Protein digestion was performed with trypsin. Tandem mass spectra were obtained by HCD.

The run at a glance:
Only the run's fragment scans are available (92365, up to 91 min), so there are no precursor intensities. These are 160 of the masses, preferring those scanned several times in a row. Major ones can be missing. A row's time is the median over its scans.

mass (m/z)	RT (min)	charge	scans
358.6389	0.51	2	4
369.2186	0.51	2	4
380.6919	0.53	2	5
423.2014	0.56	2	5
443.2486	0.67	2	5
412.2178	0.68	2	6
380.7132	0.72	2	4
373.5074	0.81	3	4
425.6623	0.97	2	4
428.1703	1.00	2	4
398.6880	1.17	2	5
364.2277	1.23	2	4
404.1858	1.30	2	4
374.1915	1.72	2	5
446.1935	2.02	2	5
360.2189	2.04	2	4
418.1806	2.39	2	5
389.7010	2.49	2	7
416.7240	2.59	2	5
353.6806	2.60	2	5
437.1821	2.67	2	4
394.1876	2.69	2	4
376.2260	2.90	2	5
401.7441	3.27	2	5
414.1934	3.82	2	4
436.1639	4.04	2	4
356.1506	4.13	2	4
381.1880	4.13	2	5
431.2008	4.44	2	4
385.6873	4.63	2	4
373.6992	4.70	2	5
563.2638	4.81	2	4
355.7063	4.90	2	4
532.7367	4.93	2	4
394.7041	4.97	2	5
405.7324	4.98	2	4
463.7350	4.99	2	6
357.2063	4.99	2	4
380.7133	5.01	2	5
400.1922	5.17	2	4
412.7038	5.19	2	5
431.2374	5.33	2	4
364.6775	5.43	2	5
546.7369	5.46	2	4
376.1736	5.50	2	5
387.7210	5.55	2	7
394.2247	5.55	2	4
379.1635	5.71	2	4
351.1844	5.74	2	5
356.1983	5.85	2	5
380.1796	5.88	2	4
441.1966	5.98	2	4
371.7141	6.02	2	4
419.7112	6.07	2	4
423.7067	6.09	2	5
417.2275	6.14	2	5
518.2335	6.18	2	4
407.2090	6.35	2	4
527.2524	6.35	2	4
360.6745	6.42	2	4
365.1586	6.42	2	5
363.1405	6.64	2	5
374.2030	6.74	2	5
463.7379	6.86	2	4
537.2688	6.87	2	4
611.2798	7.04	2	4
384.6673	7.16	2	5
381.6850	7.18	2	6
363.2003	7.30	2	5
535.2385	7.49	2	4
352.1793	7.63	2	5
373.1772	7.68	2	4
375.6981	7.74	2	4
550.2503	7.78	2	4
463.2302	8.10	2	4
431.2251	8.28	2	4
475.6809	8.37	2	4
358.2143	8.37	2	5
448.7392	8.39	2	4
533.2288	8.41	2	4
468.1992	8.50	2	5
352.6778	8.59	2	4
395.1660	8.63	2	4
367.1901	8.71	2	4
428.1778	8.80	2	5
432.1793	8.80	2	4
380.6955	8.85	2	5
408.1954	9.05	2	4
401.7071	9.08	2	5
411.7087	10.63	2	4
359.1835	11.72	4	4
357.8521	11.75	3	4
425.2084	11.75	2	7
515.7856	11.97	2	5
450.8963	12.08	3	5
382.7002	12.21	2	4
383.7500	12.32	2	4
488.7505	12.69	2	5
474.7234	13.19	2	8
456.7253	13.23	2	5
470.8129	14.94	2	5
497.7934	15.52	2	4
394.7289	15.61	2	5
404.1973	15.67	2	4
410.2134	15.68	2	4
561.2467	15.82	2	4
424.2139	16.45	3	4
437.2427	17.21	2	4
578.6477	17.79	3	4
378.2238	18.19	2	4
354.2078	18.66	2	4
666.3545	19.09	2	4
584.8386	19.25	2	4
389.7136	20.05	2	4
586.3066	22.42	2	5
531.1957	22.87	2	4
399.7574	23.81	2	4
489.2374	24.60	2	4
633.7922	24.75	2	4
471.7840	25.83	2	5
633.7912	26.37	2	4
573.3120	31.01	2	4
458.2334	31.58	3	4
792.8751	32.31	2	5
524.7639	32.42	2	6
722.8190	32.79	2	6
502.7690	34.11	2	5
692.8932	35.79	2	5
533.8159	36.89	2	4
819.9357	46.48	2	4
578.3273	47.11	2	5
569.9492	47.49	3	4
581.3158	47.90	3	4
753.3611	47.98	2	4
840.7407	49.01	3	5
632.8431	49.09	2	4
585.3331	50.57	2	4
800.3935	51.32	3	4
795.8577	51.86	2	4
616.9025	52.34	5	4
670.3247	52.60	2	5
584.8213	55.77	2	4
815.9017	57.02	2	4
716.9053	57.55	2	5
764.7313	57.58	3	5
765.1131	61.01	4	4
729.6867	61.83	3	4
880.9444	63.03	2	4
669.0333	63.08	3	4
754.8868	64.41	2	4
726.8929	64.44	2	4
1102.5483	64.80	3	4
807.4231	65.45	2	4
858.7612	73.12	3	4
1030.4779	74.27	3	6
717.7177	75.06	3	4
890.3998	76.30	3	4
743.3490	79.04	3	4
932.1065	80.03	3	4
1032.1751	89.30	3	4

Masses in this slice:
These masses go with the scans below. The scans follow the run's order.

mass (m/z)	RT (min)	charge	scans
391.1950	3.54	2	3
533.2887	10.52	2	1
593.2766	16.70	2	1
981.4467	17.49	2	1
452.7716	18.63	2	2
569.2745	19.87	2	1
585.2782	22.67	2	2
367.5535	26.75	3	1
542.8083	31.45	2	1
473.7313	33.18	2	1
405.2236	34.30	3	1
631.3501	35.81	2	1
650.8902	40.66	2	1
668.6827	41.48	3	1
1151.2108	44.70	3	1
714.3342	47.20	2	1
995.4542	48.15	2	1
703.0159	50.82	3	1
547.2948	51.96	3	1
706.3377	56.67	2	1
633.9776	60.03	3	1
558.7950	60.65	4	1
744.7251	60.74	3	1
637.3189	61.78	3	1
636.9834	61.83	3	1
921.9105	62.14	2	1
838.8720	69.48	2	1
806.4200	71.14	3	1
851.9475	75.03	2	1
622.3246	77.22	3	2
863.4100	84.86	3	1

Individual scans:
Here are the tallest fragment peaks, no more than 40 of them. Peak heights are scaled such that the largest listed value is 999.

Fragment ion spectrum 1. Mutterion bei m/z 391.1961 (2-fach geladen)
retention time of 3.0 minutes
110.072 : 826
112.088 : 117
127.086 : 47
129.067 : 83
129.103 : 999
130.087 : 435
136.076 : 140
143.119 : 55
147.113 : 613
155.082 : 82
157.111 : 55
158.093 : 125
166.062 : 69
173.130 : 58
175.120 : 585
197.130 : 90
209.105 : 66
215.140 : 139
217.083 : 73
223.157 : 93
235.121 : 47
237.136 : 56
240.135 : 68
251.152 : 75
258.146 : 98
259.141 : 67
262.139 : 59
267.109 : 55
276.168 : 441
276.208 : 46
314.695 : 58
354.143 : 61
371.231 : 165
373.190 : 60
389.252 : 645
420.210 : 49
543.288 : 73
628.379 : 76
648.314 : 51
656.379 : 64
Hits: not identified

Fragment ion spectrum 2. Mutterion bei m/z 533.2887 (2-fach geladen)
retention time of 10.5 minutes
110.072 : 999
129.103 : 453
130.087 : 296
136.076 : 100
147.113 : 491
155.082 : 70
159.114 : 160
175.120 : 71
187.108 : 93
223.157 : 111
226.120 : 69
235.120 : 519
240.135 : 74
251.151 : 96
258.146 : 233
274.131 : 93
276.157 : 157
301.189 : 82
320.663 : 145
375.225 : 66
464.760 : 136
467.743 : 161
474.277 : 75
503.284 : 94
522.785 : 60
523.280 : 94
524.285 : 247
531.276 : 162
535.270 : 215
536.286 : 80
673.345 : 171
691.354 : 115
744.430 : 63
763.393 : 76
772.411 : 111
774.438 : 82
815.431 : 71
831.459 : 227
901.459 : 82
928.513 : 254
Hits:
1) HPGATVGAVEK: 99%
Interpreted peaks: 110.072 Imm-H, 129.103 y1-H2O, 130.087 y1-NH3, 147.113 y1, 155.082 PG internal, 226.120 PGA internal, 235.120 b2, 258.146 y2-H2O, 274.131 b3-H2O, 276.157 y2, 375.225 y3, 464.760 y10++, 503.284 y5, 524.285 precursor-H2O++, 673.345 b8-H2O, 691.354 b8, 772.411 b9-H2O, 774.438 y8, 831.459 y9, 901.459 b10-H2O, 928.513 y10

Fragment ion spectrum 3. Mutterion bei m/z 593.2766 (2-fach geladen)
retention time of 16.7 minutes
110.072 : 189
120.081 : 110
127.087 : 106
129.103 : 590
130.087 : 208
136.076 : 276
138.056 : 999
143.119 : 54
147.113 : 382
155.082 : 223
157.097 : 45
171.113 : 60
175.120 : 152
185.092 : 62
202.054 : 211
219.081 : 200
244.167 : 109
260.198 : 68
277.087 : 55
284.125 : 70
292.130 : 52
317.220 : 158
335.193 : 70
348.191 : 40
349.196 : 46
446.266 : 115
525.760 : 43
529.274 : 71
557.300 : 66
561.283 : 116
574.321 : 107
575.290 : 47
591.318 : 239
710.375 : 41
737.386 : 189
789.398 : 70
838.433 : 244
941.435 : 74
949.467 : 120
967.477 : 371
Hits:
1) AM(+15.99)ETYQEGLK: 99%
Interpreted peaks: 129.103 y1-H2O, 130.087 y1-NH3, 136.076 Imm-Y, 147.113 y1, 155.082 b2-CH4SO, 219.081 b2, 260.198 y2, 284.125 b3-CH4SO, 317.220 y3, 446.266 y4, 557.300 y5-NH3, 561.283 precursor-CH4SO++, 574.321 y5, 737.386 y6, 838.433 y7, 949.467 y8-H2O, 967.477 y8

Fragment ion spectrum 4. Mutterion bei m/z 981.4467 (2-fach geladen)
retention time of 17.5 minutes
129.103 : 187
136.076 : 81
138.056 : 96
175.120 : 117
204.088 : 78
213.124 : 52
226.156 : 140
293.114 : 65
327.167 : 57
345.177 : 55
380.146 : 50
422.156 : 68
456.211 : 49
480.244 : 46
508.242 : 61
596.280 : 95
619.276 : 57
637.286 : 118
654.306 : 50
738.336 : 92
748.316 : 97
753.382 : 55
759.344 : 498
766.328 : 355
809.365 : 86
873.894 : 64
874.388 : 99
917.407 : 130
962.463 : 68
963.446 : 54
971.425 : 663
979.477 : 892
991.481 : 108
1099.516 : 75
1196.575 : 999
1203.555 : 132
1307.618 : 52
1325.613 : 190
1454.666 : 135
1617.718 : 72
Hits: unassigned

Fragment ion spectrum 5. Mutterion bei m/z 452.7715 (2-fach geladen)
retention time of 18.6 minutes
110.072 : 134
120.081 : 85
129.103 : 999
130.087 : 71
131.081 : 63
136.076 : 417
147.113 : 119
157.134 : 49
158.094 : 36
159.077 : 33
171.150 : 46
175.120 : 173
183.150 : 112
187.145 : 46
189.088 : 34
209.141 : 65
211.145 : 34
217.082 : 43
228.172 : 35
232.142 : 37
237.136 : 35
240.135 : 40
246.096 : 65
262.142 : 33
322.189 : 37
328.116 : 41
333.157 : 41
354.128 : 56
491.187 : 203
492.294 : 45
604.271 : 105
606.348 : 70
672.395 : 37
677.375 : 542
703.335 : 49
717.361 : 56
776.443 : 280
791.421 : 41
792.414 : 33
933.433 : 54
Hits:
1) KVANFLGR: 99%
Interpreted peaks: 120.081 Imm-F, 158.094 y1-NH3, 175.120 y1, 211.145 b2-NH3, 228.172 b2, 232.142 y2, 333.157 ANF internal, 492.294 y4, 677.375 y6, 776.443 y7

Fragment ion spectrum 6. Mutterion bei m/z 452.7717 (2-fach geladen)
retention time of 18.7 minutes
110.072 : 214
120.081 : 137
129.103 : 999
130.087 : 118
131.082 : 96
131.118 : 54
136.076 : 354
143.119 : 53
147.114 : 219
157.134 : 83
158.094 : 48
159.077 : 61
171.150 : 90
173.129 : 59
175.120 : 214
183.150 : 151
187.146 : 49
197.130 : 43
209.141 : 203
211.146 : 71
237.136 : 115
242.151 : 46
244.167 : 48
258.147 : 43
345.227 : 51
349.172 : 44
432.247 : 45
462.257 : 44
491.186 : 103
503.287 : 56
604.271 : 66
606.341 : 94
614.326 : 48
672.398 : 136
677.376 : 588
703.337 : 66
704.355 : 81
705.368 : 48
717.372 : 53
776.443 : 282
Same precursor as scan 5 and at about the same time. The peaks in common include scan 5's y1, y6 and y7.
Hits:
1) KVANFLGR: 99%
Interpreted peaks: 120.081 Imm-F, 158.094 y1-NH3, 175.120 y1, 211.146 b2-NH3, 345.227 y3, 606.341 y5, 677.376 y6, 776.443 y7

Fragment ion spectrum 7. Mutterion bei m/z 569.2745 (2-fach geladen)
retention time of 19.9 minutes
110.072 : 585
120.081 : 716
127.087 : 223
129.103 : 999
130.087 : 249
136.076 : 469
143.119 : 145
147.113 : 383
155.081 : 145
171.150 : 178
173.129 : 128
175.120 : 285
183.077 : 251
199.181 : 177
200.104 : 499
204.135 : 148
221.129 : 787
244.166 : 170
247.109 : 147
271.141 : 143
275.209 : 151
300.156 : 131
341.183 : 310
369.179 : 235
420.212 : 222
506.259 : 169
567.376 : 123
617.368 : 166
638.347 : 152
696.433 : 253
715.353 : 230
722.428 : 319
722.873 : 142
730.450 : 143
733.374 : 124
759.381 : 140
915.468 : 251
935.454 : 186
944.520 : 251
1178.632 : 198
Hits:
1) AEAMEAISEGK via the M+2 peak: 99%
Interpreted peaks: 129.103 y1-H2O, 130.087 y1-NH3, 147.113 y1, 183.077 b2-H2O, 204.135 y2, 420.212 y4, 733.374 y7, 935.454 y9

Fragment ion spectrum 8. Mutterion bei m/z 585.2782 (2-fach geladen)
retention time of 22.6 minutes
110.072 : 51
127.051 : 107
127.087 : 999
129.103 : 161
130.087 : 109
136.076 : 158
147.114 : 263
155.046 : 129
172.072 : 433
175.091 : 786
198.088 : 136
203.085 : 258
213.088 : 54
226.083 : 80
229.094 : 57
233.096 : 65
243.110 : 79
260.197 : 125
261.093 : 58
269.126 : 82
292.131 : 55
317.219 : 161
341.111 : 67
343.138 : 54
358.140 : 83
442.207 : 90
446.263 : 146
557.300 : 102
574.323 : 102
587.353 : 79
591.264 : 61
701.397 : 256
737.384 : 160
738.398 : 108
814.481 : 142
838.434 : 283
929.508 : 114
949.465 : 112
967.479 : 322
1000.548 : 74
Relative to scan 3, the neutral mass is about 16.00 Da lighter. The peaks in common include that scan's y1, y2, y3, y4, y5, y6, y7 and y8. Shifted by that mass: scan 3's b2 to 203.085.
Hits:
1) AMETYQEGLK: 99%
Interpreted peaks: 129.103 y1-H2O, 130.087 y1-NH3, 136.076 Imm-Y, 147.114 y1, 175.091 a2, 203.085 b2, 233.096 ME-CO internal, 260.197 y2, 261.093 ME internal, 292.131 YQ internal, 317.219 y3, 446.263 y4, 557.300 y5-NH3, 574.323 y5, 737.384 y6, 838.434 y7, 949.465 y8-H2O, 967.479 y8

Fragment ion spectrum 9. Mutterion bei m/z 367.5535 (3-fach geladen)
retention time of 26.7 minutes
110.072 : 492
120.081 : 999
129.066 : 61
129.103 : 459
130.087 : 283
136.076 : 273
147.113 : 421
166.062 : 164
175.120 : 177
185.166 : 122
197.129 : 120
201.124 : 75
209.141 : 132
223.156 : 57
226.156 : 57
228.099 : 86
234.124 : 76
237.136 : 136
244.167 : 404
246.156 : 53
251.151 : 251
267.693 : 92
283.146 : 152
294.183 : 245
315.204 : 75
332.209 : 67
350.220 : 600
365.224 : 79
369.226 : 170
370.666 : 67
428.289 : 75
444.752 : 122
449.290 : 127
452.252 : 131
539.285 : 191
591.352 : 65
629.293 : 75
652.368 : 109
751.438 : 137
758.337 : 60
Hits:
1) VIHVISSAFK: 99%
Interpreted peaks: 110.072 Imm-H, 120.081 Imm-F, 129.103 y1-H2O, 130.087 y1-NH3, 147.113 y1, 185.166 a2, 201.124 IS internal, 209.141 HV-CO internal, 237.136 HV internal, 251.151 y7+++, 294.183 y2, 332.209 b3-H2O, 350.220 b3, 365.224 y3, 444.752 y8++, 449.290 b4, 452.252 y4, 539.285 y5, 652.368 y6, 751.438 y7

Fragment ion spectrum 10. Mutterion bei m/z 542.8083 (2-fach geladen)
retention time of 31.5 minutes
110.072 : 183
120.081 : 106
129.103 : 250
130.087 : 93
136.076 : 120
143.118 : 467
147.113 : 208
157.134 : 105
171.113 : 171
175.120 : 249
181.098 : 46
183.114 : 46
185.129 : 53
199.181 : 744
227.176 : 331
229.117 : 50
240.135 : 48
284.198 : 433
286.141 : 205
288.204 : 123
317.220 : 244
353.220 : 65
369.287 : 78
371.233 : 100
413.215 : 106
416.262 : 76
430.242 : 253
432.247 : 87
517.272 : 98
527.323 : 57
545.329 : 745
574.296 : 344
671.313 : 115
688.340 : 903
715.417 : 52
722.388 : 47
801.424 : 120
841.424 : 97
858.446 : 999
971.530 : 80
Hits:
1) LLGINGSPASR: 99%
Interpreted peaks: 143.118 LG-CO internal, 171.113 LG internal, 175.120 y1, 199.181 a2, 227.176 b2, 284.198 b3, 413.215 y4-NH3, 430.242 y4, 517.272 y5, 574.296 y6, 671.313 y7-NH3, 688.340 y7, 801.424 y8, 841.424 y9-NH3, 858.446 y9, 971.530 y10

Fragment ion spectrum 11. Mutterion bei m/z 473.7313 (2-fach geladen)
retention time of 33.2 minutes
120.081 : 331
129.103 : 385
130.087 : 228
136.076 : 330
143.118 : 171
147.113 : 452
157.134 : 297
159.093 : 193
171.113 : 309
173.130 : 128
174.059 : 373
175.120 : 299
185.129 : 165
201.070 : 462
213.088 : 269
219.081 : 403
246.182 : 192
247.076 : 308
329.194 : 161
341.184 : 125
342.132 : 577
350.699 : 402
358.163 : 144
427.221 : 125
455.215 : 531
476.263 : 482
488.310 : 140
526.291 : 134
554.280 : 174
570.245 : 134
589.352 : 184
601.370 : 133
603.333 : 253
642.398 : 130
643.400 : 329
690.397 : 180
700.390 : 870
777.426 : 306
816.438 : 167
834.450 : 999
Hits:
1) MDPDELVK: 99%
Interpreted peaks: 129.103 y1-H2O, 130.087 y1-NH3, 147.113 y1, 219.081 a2, 246.182 y2, 247.076 b2, 342.132 PDE internal, 350.699 y6++, 358.163 DEL internal, 455.215 PDEL internal, 488.310 y4, 603.333 y5, 700.390 y6
Probable second peptide in the scan: IGSTIFGPR, charge 2, m/z 474.27; its peaks: 171.113 b2, 175.120 y1, 329.194 y3, 476.263 y4, 589.352 y5, 690.397 y6, 777.426 y7, 834.450 y8

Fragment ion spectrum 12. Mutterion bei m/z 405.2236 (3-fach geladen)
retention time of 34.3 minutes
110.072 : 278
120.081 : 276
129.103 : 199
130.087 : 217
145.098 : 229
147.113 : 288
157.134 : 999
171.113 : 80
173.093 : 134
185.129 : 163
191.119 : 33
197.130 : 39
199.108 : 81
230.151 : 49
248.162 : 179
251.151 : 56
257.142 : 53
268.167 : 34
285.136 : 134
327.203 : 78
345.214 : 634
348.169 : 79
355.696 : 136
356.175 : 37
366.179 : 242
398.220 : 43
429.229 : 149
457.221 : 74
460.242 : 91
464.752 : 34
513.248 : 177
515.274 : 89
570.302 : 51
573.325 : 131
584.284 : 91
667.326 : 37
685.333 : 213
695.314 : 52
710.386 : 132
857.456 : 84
Hits:
1) ALTAFHLDPTK: 99%
Interpreted peaks: 110.072 Imm-H, 120.081 Imm-F, 129.103 y1-H2O, 130.087 y1-NH3, 145.098 TA-CO internal, 147.113 y1, 157.134 a2, 171.113 PT-CO internal, 173.093 TA internal, 185.129 b2, 199.108 PT internal, 230.151 y2-H2O, 248.162 y2, 251.151 HL internal, 257.142 FH-CO internal, 268.167 b3-H2O, 285.136 FH internal, 327.203 y3-H2O, 345.214 y3, 355.696 y6++, 356.175 AFH internal, 366.179 HLD internal, 398.220 FHL internal, 429.229 y7++, 457.221 TAFH internal, 460.242 y4, 464.752 y8++, 513.248 FHLD internal, 515.274 y9++, 573.325 y5, 710.386 y6, 857.456 y7

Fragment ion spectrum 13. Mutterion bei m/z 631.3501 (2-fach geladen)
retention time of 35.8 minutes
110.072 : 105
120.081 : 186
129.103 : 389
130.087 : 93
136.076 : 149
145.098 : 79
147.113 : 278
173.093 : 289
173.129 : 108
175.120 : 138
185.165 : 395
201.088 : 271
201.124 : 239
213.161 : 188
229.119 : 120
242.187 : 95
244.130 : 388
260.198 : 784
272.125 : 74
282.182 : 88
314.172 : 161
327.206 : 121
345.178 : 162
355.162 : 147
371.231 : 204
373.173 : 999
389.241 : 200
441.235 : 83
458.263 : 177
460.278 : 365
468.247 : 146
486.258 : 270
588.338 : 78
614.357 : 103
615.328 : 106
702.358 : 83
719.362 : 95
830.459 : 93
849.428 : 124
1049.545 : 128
Hits:
1) VLSLFSPYHAK: 99%
Interpreted peaks: 110.072 Imm-H, 120.081 Imm-F, 129.103 y1-H2O, 130.087 y1-NH3, 136.076 Imm-Y, 147.113 y1, 185.165 a2, 201.124 y2-NH3, 213.161 b2, 282.182 b3-H2O, 615.328 y5, 702.358 y6, 849.428 y7, 1049.545 y9

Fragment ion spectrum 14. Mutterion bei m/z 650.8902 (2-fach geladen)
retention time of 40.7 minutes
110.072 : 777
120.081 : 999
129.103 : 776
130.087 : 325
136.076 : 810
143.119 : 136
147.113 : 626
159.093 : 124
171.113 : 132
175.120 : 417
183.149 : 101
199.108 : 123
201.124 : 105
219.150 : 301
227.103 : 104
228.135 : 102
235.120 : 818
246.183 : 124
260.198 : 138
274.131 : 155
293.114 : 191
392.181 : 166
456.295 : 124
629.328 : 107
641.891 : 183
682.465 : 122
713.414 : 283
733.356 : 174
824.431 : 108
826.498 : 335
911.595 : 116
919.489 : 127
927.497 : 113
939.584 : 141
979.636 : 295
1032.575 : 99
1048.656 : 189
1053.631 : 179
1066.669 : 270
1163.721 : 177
Hits:
1) HPSPTVLIPALR: 99%
Interpreted peaks: 110.072 Imm-H, 175.120 y1, 235.120 b2, 456.295 y4, 641.891 precursor-H2O++, 682.465 y6, 979.636 y9, 1048.656 y10-H2O, 1066.669 y10, 1163.721 y11

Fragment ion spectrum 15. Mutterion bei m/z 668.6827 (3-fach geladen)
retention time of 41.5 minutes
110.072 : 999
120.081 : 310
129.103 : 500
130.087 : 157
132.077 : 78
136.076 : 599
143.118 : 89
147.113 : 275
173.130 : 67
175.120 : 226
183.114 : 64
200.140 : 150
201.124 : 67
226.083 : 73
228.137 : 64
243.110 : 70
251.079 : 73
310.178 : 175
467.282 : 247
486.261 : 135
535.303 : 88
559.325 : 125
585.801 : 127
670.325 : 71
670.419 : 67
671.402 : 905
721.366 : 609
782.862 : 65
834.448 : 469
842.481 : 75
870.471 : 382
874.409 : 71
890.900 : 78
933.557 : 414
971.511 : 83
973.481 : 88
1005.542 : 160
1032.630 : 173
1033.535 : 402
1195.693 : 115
Hits:
1) SRLEVVGEYHLGEFVNR: 90%
Interpreted peaks: 110.072 Imm-H, 120.081 Imm-F, 136.076 Imm-Y, 175.120 y1, 535.303 y4, 585.801 b10++, 721.366 y6, 834.448 y7, 842.481 a8, 870.471 b8, 971.511 y8, 1005.542 a9, 1033.535 b9

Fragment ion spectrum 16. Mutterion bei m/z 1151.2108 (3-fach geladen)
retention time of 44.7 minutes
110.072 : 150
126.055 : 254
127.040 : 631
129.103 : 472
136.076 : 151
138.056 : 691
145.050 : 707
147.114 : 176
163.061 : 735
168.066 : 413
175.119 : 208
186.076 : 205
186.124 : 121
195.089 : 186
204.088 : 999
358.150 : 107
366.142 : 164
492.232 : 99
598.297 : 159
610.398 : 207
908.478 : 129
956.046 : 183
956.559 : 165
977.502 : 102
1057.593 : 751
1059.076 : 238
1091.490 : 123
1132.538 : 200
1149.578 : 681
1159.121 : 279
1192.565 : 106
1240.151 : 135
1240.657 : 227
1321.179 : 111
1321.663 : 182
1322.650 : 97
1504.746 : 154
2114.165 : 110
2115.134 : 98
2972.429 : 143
Hits:
1) IGKPLTPN(+1540.53)ISSLVVDTEK: 90%
Interpreted peaks: 129.103 y1-H2O, 138.056 HexNAc fragment oxonium, 147.114 y1, 168.066 HexNAc-2H2O oxonium, 186.076 HexNAc-H2O oxonium, 186.124 GK internal, 204.088 HexNAc oxonium, 366.142 HexHexNAc oxonium, 492.232 y4, 610.398 b6, 956.046 Y0++, 977.502 y9, 1057.593 Y1++, 1159.121 Y2++, 1240.151 Y3++, 1240.657 Y3++ 13C, 1321.179 Y4++, 2114.165 Y1

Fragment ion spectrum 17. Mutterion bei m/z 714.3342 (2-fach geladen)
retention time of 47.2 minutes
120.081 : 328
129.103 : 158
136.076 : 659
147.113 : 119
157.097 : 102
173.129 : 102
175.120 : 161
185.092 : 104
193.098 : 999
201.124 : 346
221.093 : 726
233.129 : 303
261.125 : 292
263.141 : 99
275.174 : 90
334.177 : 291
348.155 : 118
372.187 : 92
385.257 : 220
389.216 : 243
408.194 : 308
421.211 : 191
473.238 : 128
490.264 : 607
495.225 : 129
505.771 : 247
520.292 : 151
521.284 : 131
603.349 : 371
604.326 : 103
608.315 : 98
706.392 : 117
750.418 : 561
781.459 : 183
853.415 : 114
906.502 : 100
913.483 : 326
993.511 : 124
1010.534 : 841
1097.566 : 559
Hits:
1) NMM(+15.99)ESLSVPTFR: 85%
Interpreted peaks: 120.081 Imm-F, 175.120 y1, 520.292 y4, 706.392 y6, 906.502 y8

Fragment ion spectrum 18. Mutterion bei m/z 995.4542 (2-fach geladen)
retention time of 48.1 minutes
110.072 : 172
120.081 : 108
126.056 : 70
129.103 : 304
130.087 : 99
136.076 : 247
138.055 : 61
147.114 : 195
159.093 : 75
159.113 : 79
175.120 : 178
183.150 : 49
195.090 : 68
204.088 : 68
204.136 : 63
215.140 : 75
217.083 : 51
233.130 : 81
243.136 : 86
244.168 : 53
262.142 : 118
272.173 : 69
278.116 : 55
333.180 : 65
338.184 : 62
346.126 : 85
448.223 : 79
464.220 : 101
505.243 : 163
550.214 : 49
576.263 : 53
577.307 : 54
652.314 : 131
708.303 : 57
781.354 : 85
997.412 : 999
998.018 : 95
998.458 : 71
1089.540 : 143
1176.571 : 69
Hits:
1) KGPYTFEDMTLMGEDAGK: 60%
2) LEYNYNSHNVYIM(+15.99)ADK: 10%
Another sequence also explains some of the peaks.
Interpreted peaks (first sequence): 120.081 Imm-F, 129.103 y1-H2O, 130.087 y1-NH3, 136.076 Imm-Y, 147.114 y1, 204.136 y2, 576.263 y6

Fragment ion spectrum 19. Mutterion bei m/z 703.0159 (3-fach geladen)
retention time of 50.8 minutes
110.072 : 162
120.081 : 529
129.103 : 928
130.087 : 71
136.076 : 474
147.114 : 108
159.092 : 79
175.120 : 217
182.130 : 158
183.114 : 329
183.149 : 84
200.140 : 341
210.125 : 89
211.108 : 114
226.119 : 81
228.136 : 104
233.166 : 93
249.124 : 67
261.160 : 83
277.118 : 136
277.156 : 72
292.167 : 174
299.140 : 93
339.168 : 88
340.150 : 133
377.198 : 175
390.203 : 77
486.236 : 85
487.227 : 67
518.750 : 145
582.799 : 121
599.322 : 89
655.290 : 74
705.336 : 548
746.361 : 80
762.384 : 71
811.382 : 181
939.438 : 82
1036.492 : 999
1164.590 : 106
Hits:
1) QVEFIYYKPQGVYDAMR: 99%
Interpreted peaks: 120.081 Imm-F, 136.076 Imm-Y, 175.120 y1, 200.140 a2, 210.125 b2-H2O, 211.108 b2-NH3, 226.119 PQ internal, 228.136 b2, 233.166 FI-CO internal, 249.124 EF-CO internal, 261.160 FI internal, 277.118 EF internal, 277.156 IY internal, 292.167 YK internal, 339.168 b3-H2O, 340.150 b3-NH3, 377.198 y3, 390.203 EFI internal, 486.236 b4-H2O, 518.750 y9++, 582.799 y10++, 599.322 b5-H2O, 655.290 y5, 762.384 b6-H2O, 811.382 y7, 939.438 y8, 1036.492 y9, 1164.590 y10

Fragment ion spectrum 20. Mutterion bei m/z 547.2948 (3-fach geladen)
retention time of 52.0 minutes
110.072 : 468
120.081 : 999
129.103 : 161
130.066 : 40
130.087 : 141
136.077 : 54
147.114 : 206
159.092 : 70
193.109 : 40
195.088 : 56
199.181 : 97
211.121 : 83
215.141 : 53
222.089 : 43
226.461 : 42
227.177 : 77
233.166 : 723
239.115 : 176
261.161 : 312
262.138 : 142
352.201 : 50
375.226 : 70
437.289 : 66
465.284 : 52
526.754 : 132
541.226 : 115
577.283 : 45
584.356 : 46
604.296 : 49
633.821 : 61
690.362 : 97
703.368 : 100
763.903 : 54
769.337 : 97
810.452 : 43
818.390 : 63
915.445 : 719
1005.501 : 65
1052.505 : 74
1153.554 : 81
Hits:
1) LFLLTHPDVNDLDK: 99%
Interpreted peaks: 110.072 Imm-H, 120.081 Imm-F, 129.103 y1-H2O, 130.087 y1-NH3, 147.114 y1, 199.181 LL-CO internal, 211.121 TH-CO internal, 215.141 LT internal, 227.177 LL internal, 233.166 a2, 239.115 TH internal, 261.161 b2, 262.138 y2, 352.201 LTH internal, 375.226 y3, 465.284 LLTH internal, 526.754 y9++, 541.226 PDVND internal, 577.283 y10++, 604.296 y5, 633.821 y11++, 690.362 y12++, 703.368 y6, 763.903 y13++, 818.390 y7, 915.445 y8, 1052.505 y9, 1153.554 y10

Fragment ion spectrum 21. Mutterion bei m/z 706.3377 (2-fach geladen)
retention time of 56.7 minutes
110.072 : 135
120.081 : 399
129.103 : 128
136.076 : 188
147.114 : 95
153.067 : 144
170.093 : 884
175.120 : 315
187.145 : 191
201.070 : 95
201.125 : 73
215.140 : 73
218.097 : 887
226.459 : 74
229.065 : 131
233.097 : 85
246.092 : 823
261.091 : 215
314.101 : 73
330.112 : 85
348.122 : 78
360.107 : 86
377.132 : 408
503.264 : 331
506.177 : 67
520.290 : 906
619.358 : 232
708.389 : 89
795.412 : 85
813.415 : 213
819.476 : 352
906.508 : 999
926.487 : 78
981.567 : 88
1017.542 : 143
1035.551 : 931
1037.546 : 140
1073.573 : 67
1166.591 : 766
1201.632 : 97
Against scan 17, this peptide measures about 15.99 Da lighter. Recurring here: scan 17's y1, y4 and y8.
Hits:
1) NMMESLSVPTFR: 99%
Interpreted peaks: 120.081 Imm-F, 175.120 y1, 201.125 SL internal, 218.097 a2, 229.065 b2-NH3, 233.097 ME-CO internal, 246.092 b2, 261.091 ME internal, 330.112 MES-H2O internal, 348.122 MES internal, 360.107 b3-NH3, 377.132 b3, 503.264 y4-NH3, 506.177 b4, 520.290 y4, 619.358 y5, 819.476 y7, 906.508 y8, 1017.542 y9-H2O, 1035.551 y9, 1166.591 y10

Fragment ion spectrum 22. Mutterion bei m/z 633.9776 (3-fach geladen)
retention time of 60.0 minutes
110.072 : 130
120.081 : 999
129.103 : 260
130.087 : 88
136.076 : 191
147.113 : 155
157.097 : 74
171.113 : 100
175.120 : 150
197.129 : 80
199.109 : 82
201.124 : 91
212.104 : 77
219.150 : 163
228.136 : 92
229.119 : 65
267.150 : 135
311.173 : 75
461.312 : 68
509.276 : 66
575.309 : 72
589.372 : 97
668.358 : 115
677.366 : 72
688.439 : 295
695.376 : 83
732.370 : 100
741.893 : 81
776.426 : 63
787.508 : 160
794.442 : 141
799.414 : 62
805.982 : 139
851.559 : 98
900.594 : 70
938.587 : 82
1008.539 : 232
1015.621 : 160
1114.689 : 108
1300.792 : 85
Hits:
1) DSTNFSVFDISENLRR: 90%
Interpreted peaks: 120.081 Imm-F, 175.120 y1, 575.309 y9++, 668.358 y11++, 741.893 y12++

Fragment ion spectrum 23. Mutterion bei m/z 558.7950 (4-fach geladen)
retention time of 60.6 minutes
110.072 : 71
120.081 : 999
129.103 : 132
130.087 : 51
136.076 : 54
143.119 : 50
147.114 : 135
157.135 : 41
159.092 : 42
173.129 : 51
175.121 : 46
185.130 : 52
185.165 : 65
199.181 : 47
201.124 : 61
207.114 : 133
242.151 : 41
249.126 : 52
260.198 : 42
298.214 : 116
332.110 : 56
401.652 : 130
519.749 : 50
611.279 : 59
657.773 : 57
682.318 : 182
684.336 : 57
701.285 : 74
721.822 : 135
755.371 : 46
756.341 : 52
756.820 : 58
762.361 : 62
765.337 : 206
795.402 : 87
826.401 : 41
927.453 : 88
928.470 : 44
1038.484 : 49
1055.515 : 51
Hits:
1) SHGSIEALVGLIQTAAHGDVEK: 90%
Interpreted peaks: 110.072 Imm-H, 129.103 y1-H2O, 130.087 y1-NH3, 147.114 y1, 519.749 y10-NH3++, 611.279 b6, 682.318 b7, 684.336 y6, 755.371 y7, 795.402 b8, 826.401 y8, 927.453 y9, 1038.484 y10-NH3, 1055.515 y10

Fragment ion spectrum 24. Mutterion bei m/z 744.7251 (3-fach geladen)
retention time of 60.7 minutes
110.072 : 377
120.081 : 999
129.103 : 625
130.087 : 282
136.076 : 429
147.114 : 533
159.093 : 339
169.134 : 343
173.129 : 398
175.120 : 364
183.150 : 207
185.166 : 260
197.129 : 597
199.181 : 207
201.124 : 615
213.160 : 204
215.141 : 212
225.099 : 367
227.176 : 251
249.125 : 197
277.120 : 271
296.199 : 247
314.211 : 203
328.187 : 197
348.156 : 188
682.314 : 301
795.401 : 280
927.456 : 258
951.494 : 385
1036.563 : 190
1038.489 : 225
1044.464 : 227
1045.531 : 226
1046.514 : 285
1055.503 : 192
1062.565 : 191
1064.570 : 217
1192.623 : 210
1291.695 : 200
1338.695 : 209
Same neutral mass as scan 23, in a different charge state and at about the same time. The peaks in common include scan 23's b7, b8, y1, y9 and y10.
Hits:
1) SHGSIEALVGLIQTAAHGDVEK: 90%
Interpreted peaks: 110.072 Imm-H, 129.103 y1-H2O, 130.087 y1-NH3, 147.114 y1, 225.099 b2, 682.314 b7, 795.401 b8, 927.456 y9, 951.494 b10, 1038.489 y10-NH3, 1055.503 y10, 1064.570 b11, 1338.695 y13

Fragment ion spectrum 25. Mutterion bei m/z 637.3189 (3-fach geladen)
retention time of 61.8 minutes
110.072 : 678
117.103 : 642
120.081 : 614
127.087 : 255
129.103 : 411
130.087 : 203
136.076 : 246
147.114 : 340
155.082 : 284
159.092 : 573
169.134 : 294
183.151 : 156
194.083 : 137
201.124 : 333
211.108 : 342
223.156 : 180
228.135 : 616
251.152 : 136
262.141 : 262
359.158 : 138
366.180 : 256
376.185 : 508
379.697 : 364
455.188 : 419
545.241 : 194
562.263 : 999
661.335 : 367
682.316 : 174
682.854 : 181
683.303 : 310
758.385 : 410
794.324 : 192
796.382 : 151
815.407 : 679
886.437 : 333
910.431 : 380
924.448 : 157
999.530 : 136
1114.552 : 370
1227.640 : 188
Hits:
1) VQWMHIDLAGPVWNDK via the M+1 peak: 99%
Interpreted peaks: 110.072 Imm-H, 127.087 GP-CO internal, 129.103 y1-H2O, 130.087 y1-NH3, 147.114 y1, 155.082 GP internal, 159.092 Imm-W, 211.108 b2-NH3, 223.156 HI-CO internal, 228.135 b2, 251.152 HI internal, 262.141 y2, 359.158 y3-NH3, 366.180 HID internal, 376.185 y3, 379.697 y6++, 455.188 WMH internal, 545.241 y4-NH3, 562.263 y4, 661.335 y5, 682.316 b5, 682.854 y12++, 758.385 y6, 815.407 y7, 886.437 y8, 910.431 b7, 999.530 y9, 1114.552 y10, 1227.640 y11

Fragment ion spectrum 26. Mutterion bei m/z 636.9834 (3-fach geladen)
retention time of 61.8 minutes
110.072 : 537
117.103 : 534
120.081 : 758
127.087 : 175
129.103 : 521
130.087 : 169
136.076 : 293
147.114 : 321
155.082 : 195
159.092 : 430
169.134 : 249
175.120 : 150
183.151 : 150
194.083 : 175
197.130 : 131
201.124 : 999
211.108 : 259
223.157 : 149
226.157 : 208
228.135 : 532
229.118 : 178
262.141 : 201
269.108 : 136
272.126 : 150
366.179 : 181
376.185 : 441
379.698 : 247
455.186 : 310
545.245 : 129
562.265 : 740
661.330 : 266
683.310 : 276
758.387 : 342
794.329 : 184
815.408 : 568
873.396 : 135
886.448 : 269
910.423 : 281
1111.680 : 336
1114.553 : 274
Hits:
1) VQWMHIDLAGPVWNDK: 99%
Interpreted peaks: 110.072 Imm-H, 127.087 GP-CO internal, 129.103 y1-H2O, 130.087 y1-NH3, 147.114 y1, 155.082 GP internal, 159.092 Imm-W, 169.134 PV-CO internal, 197.130 PV internal, 201.124 ID-CO internal, 211.108 b2-NH3, 228.135 b2, 229.118 ID internal, 262.141 y2, 269.108 MH internal, 366.179 HID internal, 376.185 y3, 379.698 y6++, 455.186 WMH internal, 562.265 y4, 661.330 y5, 758.387 y6, 815.408 y7, 886.448 y8, 910.423 b7, 1114.553 y10

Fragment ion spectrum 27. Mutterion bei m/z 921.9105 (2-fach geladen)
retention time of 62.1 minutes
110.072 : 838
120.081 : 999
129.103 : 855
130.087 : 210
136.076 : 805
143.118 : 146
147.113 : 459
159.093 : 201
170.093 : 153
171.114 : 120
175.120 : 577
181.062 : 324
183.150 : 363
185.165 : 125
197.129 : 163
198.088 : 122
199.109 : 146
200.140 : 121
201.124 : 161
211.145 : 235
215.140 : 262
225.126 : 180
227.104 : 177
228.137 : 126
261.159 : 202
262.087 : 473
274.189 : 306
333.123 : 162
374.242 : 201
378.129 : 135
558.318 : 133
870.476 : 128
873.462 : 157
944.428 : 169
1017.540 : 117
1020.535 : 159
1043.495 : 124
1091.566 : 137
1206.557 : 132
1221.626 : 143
Hits:
1) FDDMNEAFSLDHVFR: 90%
Interpreted peaks: 110.072 Imm-H, 120.081 Imm-F, 175.120 y1, 378.129 b3, 558.318 y4, 873.462 y7, 1020.535 y8, 1091.566 y9

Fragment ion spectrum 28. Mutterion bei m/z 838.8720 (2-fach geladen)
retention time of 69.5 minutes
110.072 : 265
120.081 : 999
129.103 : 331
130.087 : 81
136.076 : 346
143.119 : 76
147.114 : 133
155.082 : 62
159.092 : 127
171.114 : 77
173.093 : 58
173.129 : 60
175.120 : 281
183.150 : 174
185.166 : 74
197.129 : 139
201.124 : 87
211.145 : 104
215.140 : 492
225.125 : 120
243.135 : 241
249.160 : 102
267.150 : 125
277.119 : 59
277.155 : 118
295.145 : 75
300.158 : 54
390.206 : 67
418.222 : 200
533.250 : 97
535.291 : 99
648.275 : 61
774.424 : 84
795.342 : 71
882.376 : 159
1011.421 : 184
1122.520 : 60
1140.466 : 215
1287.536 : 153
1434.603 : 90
Hits:
1) EIFFEESFDDGWR: 90%
Interpreted peaks: 120.081 Imm-F, 159.092 Imm-W, 175.120 y1, 215.140 a2, 225.125 b2-H2O, 243.135 b2, 267.150 FF-CO internal, 277.119 FE internal, 295.145 FF internal, 390.206 b3, 418.222 y3, 533.250 y4, 648.275 y5, 1011.421 y8, 1140.466 y9, 1287.536 y10, 1434.603 y11

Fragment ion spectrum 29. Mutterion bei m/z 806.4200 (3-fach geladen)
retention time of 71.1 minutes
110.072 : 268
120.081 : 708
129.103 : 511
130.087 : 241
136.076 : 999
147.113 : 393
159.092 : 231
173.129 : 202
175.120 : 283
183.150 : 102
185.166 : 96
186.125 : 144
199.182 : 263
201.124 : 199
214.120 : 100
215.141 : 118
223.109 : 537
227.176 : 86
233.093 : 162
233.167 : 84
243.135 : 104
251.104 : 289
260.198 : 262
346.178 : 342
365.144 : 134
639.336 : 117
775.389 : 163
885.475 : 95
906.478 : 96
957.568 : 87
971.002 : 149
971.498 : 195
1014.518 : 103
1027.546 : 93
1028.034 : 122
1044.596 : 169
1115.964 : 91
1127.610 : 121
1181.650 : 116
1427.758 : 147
Hits:
1) YSLIEGDVLGDKLEFVTYDIK: 99%
Interpreted peaks: 120.081 Imm-F, 129.103 y1-H2O, 130.087 y1-NH3, 136.076 Imm-Y, 147.113 y1, 173.129 SL-CO internal, 199.182 LI-CO internal, 201.124 SL internal, 215.141 IE-CO internal, 223.109 a2, 227.176 LI internal, 233.093 b2-H2O, 243.135 IE internal, 251.104 b2, 260.198 y2, 346.178 b3-H2O, 639.336 y5, 885.475 y7, 906.478 y16++, 971.002 y17++, 971.498 y17++ 13C, 1014.518 y8, 1027.546 y18++, 1127.610 y9, 1427.758 y12

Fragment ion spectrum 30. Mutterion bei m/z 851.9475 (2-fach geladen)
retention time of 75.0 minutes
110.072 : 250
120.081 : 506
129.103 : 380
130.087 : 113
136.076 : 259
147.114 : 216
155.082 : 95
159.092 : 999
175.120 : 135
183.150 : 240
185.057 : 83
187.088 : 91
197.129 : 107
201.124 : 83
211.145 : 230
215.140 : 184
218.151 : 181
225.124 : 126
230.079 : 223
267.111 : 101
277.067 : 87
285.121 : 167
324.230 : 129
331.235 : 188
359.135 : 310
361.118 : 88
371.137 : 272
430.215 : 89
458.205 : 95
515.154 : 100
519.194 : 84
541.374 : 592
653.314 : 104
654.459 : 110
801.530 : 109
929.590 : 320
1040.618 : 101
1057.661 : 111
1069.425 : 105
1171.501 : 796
Hits:
1) GDGMGDLQGAFLPILAK: 99%
Interpreted peaks: 120.081 Imm-F, 129.103 y1-H2O, 130.087 y1-NH3, 147.114 y1, 201.124 y2-NH3, 218.151 y2, 230.079 b3, 324.230 LPI internal, 331.235 y3, 361.118 b4, 515.154 b6-H2O, 541.374 y5, 654.459 y6, 801.530 y7, 929.590 y9, 1040.618 y10-NH3

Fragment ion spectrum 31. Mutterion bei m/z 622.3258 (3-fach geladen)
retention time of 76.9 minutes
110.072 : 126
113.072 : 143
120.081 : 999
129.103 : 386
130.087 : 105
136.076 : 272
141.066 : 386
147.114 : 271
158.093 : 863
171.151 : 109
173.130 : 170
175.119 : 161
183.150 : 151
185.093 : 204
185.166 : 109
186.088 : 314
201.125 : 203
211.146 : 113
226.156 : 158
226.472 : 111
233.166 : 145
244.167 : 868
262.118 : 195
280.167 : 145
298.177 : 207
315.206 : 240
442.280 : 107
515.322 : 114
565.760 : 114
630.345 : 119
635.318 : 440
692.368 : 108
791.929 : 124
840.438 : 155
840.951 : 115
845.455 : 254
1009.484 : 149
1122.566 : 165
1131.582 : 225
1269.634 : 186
Hits:
1) NAPSIIFIDEIDSIAPK with a sodium ion in place of a proton (+21.982 Da); the site is not settled: 45%
2) NAPSIIFIDELDSIAPK with a sodium ion in place of a proton (+21.982 Da); the site is not settled: 45%
Mass alone cannot separate the I and L versions.
Interpreted peaks (first sequence): 120.081 Imm-F, 129.103 y1-H2O, 130.087 y1-NH3, 147.114 y1, 158.093 a2, 173.130 SI-CO internal, 185.093 PS internal, 186.088 b2, 201.125 SI internal, 226.156 y2-H2O, 244.167 y2, 298.177 y3-NH3, 315.206 y3, 515.322 y5, 630.345 y6, 635.318 y11++, 791.929 y14++, 840.438 y15++, 1009.484 y9, 1122.566 b10, 1269.634 y11

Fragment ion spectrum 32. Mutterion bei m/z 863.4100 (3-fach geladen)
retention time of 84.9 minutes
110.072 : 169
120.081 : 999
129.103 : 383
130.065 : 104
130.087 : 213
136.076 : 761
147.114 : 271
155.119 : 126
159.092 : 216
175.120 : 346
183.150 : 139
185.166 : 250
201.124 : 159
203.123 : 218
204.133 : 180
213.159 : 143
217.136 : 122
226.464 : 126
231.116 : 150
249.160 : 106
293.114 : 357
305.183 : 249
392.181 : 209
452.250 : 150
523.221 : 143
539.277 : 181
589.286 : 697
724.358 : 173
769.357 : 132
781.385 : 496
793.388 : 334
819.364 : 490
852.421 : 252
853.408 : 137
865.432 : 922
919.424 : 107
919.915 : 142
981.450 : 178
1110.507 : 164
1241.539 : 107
Hits:
1) VMYEVFPMSFLMEEAGGQSFTGK via the M+3 peak: 90%
Interpreted peaks: 120.081 Imm-F, 129.103 y1-H2O, 130.087 y1-NH3, 136.076 Imm-Y, 147.114 y1, 203.123 a2, 204.133 y2, 231.116 b2, 293.114 YE internal, 305.183 y3, 392.181 YEV internal, 452.250 y4, 523.221 b4, 539.277 y5, 724.358 y7, 769.357 b6, 781.385 y8, 852.421 y9, 981.450 y10, 1110.507 y11, 1241.539 y12

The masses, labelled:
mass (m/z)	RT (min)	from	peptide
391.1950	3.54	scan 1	unknown
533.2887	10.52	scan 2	HPGATVGAVEK
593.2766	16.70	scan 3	AM(+15.99)ETYQEGLK
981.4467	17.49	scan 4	unknown
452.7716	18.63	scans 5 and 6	KVANFLGR
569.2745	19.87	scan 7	AEAMEAISEGK via the M+2 peak
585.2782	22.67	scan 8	AMETYQEGLK
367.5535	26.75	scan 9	VIHVISSAFK
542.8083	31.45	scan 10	LLGINGSPASR
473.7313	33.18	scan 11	MDPDELVK
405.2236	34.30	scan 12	ALTAFHLDPTK
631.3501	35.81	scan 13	VLSLFSPYHAK
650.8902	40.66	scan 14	HPSPTVLIPALR
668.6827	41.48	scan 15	SRLEVVGEYHLGEFVNR
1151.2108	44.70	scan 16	IGKPLTPN(+1540.53)ISSLVVDTEK
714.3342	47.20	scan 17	NMM(+15.99)ESLSVPTFR
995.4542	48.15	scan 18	KGPYTFEDMTLMGEDAGK (uncertain)
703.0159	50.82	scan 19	QVEFIYYKPQGVYDAMR
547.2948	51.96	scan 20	LFLLTHPDVNDLDK
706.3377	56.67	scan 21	NMMESLSVPTFR
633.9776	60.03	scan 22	DSTNFSVFDISENLRR
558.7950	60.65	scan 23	SHGSIEALVGLIQTAAHGDVEK
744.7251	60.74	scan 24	SHGSIEALVGLIQTAAHGDVEK
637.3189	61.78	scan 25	VQWMHIDLAGPVWNDK via the M+1 peak
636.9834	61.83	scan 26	VQWMHIDLAGPVWNDK
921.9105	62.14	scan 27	FDDMNEAFSLDHVFR
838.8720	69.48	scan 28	EIFFEESFDDGWR
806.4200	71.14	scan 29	YSLIEGDVLGDKLEFVTYDIK
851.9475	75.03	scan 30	GDGMGDLQGAFLPILAK
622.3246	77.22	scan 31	NAPSIIFIDEIDSIAPK and a sodium ion in place of a proton (+21.982 Da), position not fixed by the fragments (I or L uncertain)
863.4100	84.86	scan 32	VMYEVFPMSFLMEEAGGQSFTGK via the M+3 peak